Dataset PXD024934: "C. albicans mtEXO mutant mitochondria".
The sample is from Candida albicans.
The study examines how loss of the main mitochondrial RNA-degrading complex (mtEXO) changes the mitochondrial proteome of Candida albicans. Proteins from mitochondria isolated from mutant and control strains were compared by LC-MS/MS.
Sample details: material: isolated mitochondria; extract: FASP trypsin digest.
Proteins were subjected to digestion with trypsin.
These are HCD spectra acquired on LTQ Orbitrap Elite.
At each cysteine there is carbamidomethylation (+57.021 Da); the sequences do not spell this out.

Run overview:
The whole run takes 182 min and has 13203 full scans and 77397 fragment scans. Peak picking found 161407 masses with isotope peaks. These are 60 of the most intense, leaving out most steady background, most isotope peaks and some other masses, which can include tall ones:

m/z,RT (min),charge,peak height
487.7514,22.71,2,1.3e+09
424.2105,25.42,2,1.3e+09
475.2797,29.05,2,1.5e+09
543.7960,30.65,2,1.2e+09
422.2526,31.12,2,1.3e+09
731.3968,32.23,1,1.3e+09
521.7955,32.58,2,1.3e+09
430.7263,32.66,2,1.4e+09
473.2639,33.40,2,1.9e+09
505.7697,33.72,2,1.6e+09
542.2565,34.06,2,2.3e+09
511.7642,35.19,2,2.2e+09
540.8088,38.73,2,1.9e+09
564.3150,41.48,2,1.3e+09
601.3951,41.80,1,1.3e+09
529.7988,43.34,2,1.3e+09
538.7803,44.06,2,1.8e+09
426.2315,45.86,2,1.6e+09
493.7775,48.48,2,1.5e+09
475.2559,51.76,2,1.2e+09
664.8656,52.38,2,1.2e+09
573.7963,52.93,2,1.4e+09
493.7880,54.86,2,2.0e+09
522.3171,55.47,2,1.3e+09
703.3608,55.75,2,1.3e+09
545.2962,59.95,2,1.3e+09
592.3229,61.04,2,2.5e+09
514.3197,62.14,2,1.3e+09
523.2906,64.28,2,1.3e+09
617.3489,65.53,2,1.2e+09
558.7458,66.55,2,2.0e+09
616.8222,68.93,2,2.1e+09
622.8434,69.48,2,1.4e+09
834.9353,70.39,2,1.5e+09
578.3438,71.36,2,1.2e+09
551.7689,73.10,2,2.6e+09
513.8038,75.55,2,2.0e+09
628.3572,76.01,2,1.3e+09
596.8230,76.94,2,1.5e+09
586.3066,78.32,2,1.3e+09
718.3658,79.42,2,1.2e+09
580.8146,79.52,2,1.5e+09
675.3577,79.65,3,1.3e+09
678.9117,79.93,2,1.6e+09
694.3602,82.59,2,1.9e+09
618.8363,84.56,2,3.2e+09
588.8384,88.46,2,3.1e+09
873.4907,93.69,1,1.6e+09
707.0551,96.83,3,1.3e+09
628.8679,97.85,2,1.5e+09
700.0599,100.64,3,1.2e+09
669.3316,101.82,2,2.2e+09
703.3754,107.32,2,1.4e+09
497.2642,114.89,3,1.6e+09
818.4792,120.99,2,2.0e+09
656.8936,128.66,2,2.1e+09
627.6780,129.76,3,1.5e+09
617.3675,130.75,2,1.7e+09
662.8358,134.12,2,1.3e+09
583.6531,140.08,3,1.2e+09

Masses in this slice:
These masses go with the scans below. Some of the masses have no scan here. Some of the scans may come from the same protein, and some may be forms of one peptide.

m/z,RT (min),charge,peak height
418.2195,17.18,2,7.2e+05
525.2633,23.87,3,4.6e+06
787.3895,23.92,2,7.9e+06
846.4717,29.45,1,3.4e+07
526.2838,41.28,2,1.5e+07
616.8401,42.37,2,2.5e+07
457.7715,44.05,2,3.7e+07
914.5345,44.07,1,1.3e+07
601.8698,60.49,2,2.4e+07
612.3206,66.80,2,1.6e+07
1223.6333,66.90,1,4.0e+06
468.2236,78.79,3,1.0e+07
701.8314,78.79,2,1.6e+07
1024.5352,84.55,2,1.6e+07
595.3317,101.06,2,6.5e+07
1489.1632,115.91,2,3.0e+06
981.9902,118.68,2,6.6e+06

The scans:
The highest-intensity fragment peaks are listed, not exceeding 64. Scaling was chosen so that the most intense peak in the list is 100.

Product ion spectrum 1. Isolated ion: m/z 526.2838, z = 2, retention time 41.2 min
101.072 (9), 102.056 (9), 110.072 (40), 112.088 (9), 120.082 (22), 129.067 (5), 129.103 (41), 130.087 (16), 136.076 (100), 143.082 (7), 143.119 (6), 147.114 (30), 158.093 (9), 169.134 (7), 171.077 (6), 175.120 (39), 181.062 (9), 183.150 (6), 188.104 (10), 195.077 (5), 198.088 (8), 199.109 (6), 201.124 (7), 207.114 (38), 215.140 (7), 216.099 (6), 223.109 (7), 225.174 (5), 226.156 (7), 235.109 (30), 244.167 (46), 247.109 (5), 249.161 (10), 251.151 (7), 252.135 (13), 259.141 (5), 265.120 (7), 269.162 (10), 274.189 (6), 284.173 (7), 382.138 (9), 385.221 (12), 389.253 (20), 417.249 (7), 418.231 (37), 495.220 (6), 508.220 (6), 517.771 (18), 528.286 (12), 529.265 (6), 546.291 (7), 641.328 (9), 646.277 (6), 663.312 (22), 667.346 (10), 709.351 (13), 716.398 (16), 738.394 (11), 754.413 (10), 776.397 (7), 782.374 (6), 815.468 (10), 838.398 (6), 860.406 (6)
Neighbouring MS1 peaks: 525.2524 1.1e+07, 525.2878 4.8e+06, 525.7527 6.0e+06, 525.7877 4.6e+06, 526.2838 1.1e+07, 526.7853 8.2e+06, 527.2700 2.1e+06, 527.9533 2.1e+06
Leading candidate: RIDYDLTR (99%)
From: Gvp36p (GVP36, Q5A473)
Fragment matches: 112.088 = immonium R-NH3; 136.076 = immonium Y; 158.093 = y1-NH3; 175.120 = y1; 259.141 = y2-NH3; 385.221 = b3; 389.253 = y3; 517.771 = p-NH3++; 663.312 = b5; 667.346 = y5; 776.397 = b6; 782.374 = y6

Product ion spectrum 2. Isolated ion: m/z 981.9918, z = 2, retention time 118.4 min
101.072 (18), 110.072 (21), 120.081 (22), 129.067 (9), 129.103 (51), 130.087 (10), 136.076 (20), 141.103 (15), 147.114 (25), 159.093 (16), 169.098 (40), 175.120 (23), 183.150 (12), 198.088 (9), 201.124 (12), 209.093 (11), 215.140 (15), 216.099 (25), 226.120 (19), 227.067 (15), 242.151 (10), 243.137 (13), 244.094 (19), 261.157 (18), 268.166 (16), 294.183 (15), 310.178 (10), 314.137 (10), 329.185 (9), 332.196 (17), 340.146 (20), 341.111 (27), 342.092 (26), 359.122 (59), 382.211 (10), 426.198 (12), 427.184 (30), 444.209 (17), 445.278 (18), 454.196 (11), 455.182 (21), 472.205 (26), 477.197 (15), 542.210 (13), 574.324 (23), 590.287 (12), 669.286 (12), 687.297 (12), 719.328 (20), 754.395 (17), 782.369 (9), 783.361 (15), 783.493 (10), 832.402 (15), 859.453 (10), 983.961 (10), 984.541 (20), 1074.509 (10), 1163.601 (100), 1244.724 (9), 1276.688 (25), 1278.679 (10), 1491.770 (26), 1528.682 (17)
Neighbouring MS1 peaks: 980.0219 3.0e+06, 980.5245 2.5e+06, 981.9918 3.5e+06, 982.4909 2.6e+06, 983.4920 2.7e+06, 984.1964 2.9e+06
Leading candidate: QDDISQLPSEYIELANK (99%)
From: Gvp36p (GVP36, Q5A473)
Fragment matches: 101.072 = a1; 129.103 = y1-H2O; 130.087 = y1-NH3; 136.076 = immonium Y; 147.114 = y1; 201.124 = int. IS; 215.140 = int. IE-CO; 216.099 = a2; 227.067 = b2-NH3; 242.151 = int. QL; 243.137 = int. IE; 244.094 = b2; 261.157 = y2; 314.137 = int. PSE; 329.185 = int. ISQ; 332.196 = y3; 341.111 = b3-H2O; 342.092 = b3-NH3; 359.122 = b3; 444.209 = a4; 445.278 = y4; 454.196 = b4-H2O; 455.182 = b4-NH3; 472.205 = b4; 477.197 = int. PSEY; 542.210 = b5-NH3; 574.324 = y5; 590.287 = int. PSEYI; 669.286 = b6-H2O; 687.297 = b6; 719.328 = int. PSEYIE; 782.369 = b7-H2O; 783.361 = b7-NH3; 1163.601 = y10; 1276.688 = y11; 1491.770 = y13

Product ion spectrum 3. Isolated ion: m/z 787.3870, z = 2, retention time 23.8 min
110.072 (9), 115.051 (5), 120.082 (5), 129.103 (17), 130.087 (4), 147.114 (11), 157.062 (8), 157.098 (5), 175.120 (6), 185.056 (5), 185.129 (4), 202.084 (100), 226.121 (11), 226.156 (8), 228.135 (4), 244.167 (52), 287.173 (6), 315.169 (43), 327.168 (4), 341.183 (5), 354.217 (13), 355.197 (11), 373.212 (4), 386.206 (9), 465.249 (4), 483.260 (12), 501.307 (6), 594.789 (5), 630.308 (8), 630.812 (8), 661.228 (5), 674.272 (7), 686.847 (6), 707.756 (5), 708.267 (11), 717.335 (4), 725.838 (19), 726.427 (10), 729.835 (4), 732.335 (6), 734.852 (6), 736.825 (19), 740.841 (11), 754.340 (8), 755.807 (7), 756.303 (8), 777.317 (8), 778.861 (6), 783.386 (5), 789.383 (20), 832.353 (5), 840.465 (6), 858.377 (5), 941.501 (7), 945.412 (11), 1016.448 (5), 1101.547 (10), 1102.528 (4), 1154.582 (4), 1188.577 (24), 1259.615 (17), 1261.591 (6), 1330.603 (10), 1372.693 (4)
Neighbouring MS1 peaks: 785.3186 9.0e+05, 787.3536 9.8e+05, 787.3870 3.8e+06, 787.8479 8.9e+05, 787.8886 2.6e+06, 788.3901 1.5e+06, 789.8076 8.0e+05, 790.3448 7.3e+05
Leading candidate: SNLASCTNPQKEPK (99%)
From: Gvp36p (GVP36, Q5A473)
Fragment matches: 129.103 = y1-H2O; 130.087 = y1-NH3; 147.114 = y1; 185.056 = b2-NH3; 185.129 = int. LA; 202.084 = b2; 226.121 = int. PQ; 226.156 = y2-H2O; 228.135 = int. NL; 244.167 = y2; 287.173 = a3; 315.169 = b3; 354.217 = int. PQK; 355.197 = y3-H2O; 373.212 = y3; 386.206 = b4; 483.260 = int. PQKE; 501.307 = y4; 594.789 = y10++; 630.308 = y11++; 630.812 = y11++ isotope; 686.847 = y12++; 726.427 = y6; 840.465 = y7; 941.501 = y8; 945.412 = b9; 1101.547 = y9; 1188.577 = y10; 1259.615 = y11; 1330.603 = b12; 1372.693 = y12

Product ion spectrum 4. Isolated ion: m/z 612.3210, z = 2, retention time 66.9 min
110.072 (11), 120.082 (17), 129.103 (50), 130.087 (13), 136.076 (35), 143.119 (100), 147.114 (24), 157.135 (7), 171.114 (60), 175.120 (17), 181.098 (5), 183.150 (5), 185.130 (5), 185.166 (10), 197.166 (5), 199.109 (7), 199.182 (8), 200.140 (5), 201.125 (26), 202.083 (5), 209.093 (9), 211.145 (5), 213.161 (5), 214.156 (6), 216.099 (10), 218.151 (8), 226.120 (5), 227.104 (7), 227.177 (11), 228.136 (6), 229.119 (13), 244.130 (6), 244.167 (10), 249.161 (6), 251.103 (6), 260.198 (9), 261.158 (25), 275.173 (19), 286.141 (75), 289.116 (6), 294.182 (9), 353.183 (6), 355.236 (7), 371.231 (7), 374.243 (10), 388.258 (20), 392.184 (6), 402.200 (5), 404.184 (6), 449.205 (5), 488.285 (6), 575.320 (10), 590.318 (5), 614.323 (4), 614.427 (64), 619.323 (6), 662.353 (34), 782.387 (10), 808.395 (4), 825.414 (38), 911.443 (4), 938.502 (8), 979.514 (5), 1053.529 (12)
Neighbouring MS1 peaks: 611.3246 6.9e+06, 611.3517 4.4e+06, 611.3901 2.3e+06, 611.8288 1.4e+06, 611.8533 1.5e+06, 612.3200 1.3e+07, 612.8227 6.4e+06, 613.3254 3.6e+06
Leading candidate: GLDLYSSNLNK (99%)
From: Gvp36p (GVP36, Q5A473)
Fragment matches: 129.103 = y1-H2O; 130.087 = y1-NH3; 136.076 = immonium Y; 143.119 = a2; 147.114 = y1; 171.114 = b2; 200.140 = int. NL-CO; 201.125 = int. LD-CO; 202.083 = int. SN; 228.136 = int. NL; 229.119 = int. LD; 244.130 = y2-NH3; 251.103 = int. YS; 261.158 = y2; 286.141 = b3; 289.116 = int. SSN; 374.243 = y3; 392.184 = int. DLY; 402.200 = int. SSNL; 488.285 = y4; 575.320 = y5; 662.353 = y6; 808.395 = y7-NH3; 825.414 = y7; 938.502 = y8; 1053.529 = y9

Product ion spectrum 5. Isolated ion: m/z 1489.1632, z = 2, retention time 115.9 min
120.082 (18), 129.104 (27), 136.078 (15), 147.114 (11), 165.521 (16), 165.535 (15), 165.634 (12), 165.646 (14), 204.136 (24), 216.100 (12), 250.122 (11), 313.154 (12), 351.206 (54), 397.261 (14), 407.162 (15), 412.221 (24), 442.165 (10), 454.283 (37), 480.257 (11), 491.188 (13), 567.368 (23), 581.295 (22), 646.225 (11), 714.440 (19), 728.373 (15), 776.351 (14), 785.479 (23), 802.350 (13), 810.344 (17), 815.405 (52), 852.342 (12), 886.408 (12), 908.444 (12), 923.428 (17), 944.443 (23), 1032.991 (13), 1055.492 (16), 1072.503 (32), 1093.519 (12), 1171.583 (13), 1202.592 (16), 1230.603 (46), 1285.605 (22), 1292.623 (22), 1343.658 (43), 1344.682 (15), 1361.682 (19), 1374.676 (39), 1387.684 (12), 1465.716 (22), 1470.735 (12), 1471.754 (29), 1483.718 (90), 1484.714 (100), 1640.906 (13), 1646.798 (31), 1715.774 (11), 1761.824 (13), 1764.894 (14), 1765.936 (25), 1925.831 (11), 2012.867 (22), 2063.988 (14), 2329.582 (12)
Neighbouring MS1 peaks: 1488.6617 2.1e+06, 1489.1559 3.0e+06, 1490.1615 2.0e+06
Leading candidate: ITTNYENESYDYPTNVQESFTEFGK with an M+1 precursor (90%) / ITTNYEN[Deamidated]ESYDYPTNVQESFTEFGK (10%)
Deamidation and a 13C precursor both add about 1 Da.
From: Gvp36p (GVP36, Q5A473)
Fragment matches for the first candidate: 120.082 = immonium F; 129.104 = y1-H2O; 136.078 = immonium Y; 147.114 = y1; 204.136 = y2; 313.154 = int. PTN; 351.206 = y3; 407.162 = int. NYE; 412.221 = b4-H2O; 442.165 = int. YDY; 480.257 = y4; 581.295 = y5; 728.373 = y6; 815.405 = y7; 944.443 = y8; 1055.492 = y9-NH3; 1072.503 = y9; 1171.583 = y10; 1285.605 = y11; 1465.716 = y13-H2O; 1483.718 = y13; 1484.714 = y13 isotope; 1646.798 = y14; 1761.824 = y15

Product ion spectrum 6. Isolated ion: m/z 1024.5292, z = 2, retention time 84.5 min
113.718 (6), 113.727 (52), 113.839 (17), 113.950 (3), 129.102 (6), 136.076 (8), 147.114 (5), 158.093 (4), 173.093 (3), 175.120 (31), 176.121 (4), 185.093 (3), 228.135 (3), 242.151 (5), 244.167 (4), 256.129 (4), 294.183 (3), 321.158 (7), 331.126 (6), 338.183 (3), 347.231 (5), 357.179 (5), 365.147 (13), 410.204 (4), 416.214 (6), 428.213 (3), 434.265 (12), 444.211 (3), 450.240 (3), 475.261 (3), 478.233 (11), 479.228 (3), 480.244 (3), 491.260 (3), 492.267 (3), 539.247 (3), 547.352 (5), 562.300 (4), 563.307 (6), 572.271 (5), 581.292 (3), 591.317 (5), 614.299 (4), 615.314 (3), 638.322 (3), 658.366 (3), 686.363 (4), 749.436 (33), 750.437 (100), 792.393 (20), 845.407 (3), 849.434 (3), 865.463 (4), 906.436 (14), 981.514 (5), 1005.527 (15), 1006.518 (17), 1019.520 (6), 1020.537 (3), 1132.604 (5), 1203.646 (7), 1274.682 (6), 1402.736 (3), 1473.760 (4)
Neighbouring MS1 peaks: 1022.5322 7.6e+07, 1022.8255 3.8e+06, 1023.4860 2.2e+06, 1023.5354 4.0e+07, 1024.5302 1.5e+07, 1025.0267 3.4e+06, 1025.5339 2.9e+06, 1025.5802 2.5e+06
Leading candidate: ATTTAEAQAALINPNTGEFK (90%)
From: Gvp36p (GVP36, Q5A473)
Fragment matches: 129.102 = y1-H2O; 147.114 = y1; 173.093 = b2; 256.129 = b3-H2O; 294.183 = y2; 357.179 = b4-H2O; 428.213 = b5-H2O; 480.244 = y4; 581.292 = y5; 792.393 = y7; 845.407 = b9; 906.436 = y8; 1019.520 = y9; 1132.604 = y10; 1203.646 = y11; 1274.682 = y12; 1402.736 = y13

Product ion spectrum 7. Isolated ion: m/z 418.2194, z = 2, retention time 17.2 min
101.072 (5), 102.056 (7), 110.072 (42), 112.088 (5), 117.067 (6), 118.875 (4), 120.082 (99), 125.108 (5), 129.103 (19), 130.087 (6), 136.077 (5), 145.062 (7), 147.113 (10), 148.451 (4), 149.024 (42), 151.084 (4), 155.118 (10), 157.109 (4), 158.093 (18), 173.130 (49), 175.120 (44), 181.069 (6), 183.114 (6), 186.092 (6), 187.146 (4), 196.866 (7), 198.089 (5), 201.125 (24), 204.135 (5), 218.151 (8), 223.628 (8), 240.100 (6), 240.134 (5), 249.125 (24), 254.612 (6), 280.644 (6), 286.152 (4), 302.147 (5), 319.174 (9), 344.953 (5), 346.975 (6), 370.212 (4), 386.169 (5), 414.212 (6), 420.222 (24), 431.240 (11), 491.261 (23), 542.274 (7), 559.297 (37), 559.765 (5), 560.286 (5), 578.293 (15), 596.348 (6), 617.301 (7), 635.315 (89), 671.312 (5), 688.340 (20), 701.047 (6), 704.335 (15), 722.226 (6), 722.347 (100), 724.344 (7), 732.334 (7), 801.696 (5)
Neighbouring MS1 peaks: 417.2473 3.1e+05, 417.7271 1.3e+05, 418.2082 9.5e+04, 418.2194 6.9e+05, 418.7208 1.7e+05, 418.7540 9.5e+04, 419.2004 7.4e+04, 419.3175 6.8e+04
Leading candidate: LSGSATSGR (99%)
From: Gvp36p (GVP36, Q5A473)
Fragment matches: 112.088 = immonium R-NH3; 117.067 = int. SG-CO; 145.062 = int. SG; 157.109 = y1-H2O; 158.093 = y1-NH3; 173.130 = a2; 175.120 = y1; 183.114 = b2-H2O; 201.125 = b2; 240.134 = b3-H2O; 280.644 = y6-H2O++; 302.147 = y3-NH3; 319.174 = y3; 420.222 = y4; 491.261 = y5; 560.286 = y6-H2O; 578.293 = y6; 617.301 = y7-H2O; 635.315 = y7; 704.335 = y8-H2O; 722.347 = y8

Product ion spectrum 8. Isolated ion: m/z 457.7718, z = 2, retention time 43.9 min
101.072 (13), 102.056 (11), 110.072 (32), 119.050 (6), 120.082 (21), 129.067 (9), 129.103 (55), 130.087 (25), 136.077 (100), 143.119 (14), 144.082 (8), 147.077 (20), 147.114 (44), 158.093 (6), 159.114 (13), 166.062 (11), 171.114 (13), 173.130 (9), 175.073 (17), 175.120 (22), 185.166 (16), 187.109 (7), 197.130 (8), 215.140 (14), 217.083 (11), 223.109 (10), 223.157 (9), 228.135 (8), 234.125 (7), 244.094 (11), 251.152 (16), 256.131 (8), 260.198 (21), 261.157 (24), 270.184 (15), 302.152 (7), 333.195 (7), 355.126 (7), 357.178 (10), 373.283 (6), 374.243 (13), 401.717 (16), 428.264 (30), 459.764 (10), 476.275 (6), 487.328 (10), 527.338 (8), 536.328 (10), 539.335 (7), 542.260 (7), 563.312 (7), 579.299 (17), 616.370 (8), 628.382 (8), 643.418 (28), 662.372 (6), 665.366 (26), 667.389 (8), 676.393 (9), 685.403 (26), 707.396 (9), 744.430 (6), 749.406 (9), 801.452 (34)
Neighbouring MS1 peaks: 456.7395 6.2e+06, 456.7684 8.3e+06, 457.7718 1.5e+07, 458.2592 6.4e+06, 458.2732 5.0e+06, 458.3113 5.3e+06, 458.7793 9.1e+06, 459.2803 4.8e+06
Leading candidate: LGQDQLIK (99%)
From: Gvp36p (GVP36, Q5A473)
Fragment matches: 101.072 = immonium Q; 129.103 = y1-H2O; 130.087 = y1-NH3; 143.119 = a2; 147.114 = y1; 171.114 = b2; 260.198 = y2; 373.283 = y3; 542.260 = b5; 616.370 = y5; 744.430 = y6; 801.452 = y7

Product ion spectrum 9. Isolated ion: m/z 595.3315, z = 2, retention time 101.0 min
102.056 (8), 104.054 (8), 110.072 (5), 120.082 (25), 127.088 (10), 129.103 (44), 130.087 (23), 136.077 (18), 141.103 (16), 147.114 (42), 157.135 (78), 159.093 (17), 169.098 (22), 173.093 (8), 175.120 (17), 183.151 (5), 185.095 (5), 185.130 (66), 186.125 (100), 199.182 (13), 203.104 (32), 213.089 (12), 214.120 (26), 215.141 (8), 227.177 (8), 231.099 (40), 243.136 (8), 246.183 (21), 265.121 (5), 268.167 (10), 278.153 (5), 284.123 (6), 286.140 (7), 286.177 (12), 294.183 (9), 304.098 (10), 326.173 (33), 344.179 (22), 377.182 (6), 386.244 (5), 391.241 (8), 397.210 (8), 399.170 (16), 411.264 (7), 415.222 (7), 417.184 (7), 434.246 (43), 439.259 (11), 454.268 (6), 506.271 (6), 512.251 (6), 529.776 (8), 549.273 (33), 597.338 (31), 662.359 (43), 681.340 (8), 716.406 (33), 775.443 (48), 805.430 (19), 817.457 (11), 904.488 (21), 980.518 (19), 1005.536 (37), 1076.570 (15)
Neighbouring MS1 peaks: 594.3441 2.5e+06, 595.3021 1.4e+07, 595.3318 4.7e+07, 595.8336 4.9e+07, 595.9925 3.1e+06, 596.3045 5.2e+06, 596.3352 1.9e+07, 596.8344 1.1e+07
Leading candidate: LATELLDGMVK (99%)
From: Gvp36p (GVP36, Q5A473)
Fragment matches: 102.056 = immonium E; 104.054 = immonium M; 129.103 = y1-H2O; 130.087 = y1-NH3; 147.114 = y1; 157.135 = a2; 173.093 = int. AT; 185.130 = b2; 199.182 = int. LL-CO; 203.104 = int. TE-CO; 213.089 = int. TE-H2O; 215.141 = int. EL-CO; 227.177 = int. LL; 231.099 = int. TE; 243.136 = int. EL; 246.183 = y2; 268.167 = b3-H2O; 286.140 = int. LDG; 286.177 = b3; 304.098 = int. DGM; 397.210 = b4-H2O; 415.222 = b4; 417.184 = int. LDGM; 434.246 = y4; 549.273 = y5; 662.359 = y6; 775.443 = y7; 904.488 = y8; 1005.536 = y9; 1076.570 = y10

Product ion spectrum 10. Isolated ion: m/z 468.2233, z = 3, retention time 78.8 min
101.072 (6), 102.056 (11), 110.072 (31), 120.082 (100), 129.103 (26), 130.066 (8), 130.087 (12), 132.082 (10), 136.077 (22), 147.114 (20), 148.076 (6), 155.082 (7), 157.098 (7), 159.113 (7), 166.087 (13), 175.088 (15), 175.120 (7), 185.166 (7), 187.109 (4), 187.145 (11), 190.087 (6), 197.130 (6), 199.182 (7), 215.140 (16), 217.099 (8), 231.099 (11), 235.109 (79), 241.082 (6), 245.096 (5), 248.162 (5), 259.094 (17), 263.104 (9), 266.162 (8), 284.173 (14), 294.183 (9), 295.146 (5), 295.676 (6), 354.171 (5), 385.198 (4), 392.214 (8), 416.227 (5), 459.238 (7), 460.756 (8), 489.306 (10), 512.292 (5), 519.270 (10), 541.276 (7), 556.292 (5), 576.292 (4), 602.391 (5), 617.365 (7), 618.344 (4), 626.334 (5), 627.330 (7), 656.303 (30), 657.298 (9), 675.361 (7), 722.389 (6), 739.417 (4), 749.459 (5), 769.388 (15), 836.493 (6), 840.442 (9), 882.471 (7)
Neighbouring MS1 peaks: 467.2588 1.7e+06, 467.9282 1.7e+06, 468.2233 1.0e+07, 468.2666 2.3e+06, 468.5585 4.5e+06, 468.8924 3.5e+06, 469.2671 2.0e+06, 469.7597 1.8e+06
Leading candidate: DFEELIDEQHK (99%)
From: Gvp36p (GVP36, Q5A473)
Fragment matches: 101.072 = immonium Q; 102.056 = immonium E; 110.072 = immonium H; 120.082 = immonium F; 129.103 = y1-H2O; 130.087 = y1-NH3; 147.114 = y1; 231.099 = int. EE-CO; 235.109 = a2; 241.082 = int. EE-H2O; 245.096 = b2-H2O; 259.094 = int. EE; 263.104 = b2; 266.162 = y2-H2O; 284.173 = y2; 385.198 = y6++; 541.276 = y4; 656.303 = y5; 769.388 = y6; 882.471 = y7

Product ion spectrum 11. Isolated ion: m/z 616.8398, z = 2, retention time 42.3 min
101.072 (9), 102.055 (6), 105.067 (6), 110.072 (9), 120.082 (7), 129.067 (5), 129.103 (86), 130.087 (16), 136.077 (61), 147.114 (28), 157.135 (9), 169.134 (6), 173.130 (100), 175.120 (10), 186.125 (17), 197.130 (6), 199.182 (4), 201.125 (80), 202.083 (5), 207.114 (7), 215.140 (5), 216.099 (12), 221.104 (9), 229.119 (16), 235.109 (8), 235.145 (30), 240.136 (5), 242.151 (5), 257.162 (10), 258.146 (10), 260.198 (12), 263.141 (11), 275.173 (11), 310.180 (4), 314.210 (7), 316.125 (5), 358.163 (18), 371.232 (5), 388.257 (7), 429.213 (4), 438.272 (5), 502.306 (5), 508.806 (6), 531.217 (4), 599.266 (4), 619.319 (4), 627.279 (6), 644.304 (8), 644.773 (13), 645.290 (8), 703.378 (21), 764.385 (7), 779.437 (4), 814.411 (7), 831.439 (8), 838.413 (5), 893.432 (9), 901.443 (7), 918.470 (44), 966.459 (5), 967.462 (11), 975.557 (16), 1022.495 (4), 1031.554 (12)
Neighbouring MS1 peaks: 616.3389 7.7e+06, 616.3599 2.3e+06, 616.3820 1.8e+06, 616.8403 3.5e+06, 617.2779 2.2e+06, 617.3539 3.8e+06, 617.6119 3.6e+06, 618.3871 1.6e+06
Leading candidate: SLISQSNNIQK with an M+1 precursor (99%)
From: Gvp36p (GVP36, Q5A473)
Fragment matches: 101.072 = immonium Q; 129.103 = y1-H2O; 130.087 = y1-NH3; 147.114 = y1; 173.130 = a2; 201.125 = b2; 202.083 = int. SN; 216.099 = int. SQ; 242.151 = int. IQ; 257.162 = y2-H2O; 258.146 = y2-NH3; 275.173 = y2; 314.210 = b3; 316.125 = int. SNN; 371.232 = y3-NH3; 388.257 = y3; 429.213 = int. SNNI; 502.306 = y4; 703.378 = y6; 814.411 = y7-NH3; 831.439 = y7; 901.443 = y8-NH3; 918.470 = y8; 1031.554 = y9

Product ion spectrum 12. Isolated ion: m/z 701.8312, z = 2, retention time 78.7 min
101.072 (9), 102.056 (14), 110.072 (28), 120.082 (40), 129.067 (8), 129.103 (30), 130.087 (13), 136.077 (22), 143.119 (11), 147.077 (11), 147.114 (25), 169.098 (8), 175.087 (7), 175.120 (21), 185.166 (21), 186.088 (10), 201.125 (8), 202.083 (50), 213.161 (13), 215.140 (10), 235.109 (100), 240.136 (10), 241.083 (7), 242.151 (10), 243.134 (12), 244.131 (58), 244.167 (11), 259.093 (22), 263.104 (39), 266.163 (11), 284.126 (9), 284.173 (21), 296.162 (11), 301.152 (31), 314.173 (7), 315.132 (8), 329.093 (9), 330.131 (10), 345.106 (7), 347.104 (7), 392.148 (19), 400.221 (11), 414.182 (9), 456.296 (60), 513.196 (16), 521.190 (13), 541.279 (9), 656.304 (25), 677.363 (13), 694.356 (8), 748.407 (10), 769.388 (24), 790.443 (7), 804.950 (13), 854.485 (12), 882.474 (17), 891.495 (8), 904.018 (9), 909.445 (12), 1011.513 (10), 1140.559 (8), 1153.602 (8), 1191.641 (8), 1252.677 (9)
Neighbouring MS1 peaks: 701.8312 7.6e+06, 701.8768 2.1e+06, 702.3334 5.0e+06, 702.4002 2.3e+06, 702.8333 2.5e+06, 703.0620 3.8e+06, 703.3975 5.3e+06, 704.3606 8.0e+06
Same neutral mass as scan 10, at another charge and at about the same time. Shared peaks include scan 10's b2, y1, y2, y4, y5, y6 and y7.
Leading candidate: DFEELIDEQHK (99%)
From: Gvp36p (GVP36, Q5A473)
Fragment matches: 101.072 = immonium Q; 102.056 = immonium E; 110.072 = immonium H; 120.082 = immonium F; 129.103 = y1-H2O; 130.087 = y1-NH3; 147.114 = y1; 235.109 = a2; 263.104 = b2; 266.163 = y2-H2O; 284.173 = y2; 392.148 = b3; 521.190 = b4; 541.279 = y4; 656.304 = y5; 769.388 = y6; 882.474 = y7; 1011.513 = y8; 1140.559 = y9

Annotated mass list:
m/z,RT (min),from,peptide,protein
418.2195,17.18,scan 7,LSGSATSGR,GVP36
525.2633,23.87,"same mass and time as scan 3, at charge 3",SNLASCTNPQKEPK,GVP36
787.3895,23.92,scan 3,SNLASCTNPQKEPK,GVP36
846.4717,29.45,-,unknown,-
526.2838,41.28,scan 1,RIDYDLTR,GVP36
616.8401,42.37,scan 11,SLISQSNNIQK with an M+1 precursor,GVP36
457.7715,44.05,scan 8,LGQDQLIK,GVP36
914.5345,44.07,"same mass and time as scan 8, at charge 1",LGQDQLIK,GVP36
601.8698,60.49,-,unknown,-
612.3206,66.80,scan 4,GLDLYSSNLNK,GVP36
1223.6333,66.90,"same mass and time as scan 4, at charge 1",GLDLYSSNLNK,GVP36
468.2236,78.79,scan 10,DFEELIDEQHK,GVP36
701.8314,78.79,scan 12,DFEELIDEQHK,GVP36
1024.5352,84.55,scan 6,ATTTAEAQAALINPNTGEFK,GVP36
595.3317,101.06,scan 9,LATELLDGMVK,GVP36
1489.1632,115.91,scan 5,ITTNYENESYDYPTNVQESFTEFGK with an M+1 precursor,GVP36
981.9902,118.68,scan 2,QDDISQLPSEYIELANK,GVP36

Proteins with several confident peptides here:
- Scans 1, 2, 3, 4, 5, 6, 7, 8, 9, 10, 11 and 12: 11 peptides of Gvp36p (GVP36, Q5A473). These scans cover residues 47-63, 77-101, 113-132, 162-172, 178-185, 198-208, 214-235 and 284-314 of its 321 residues.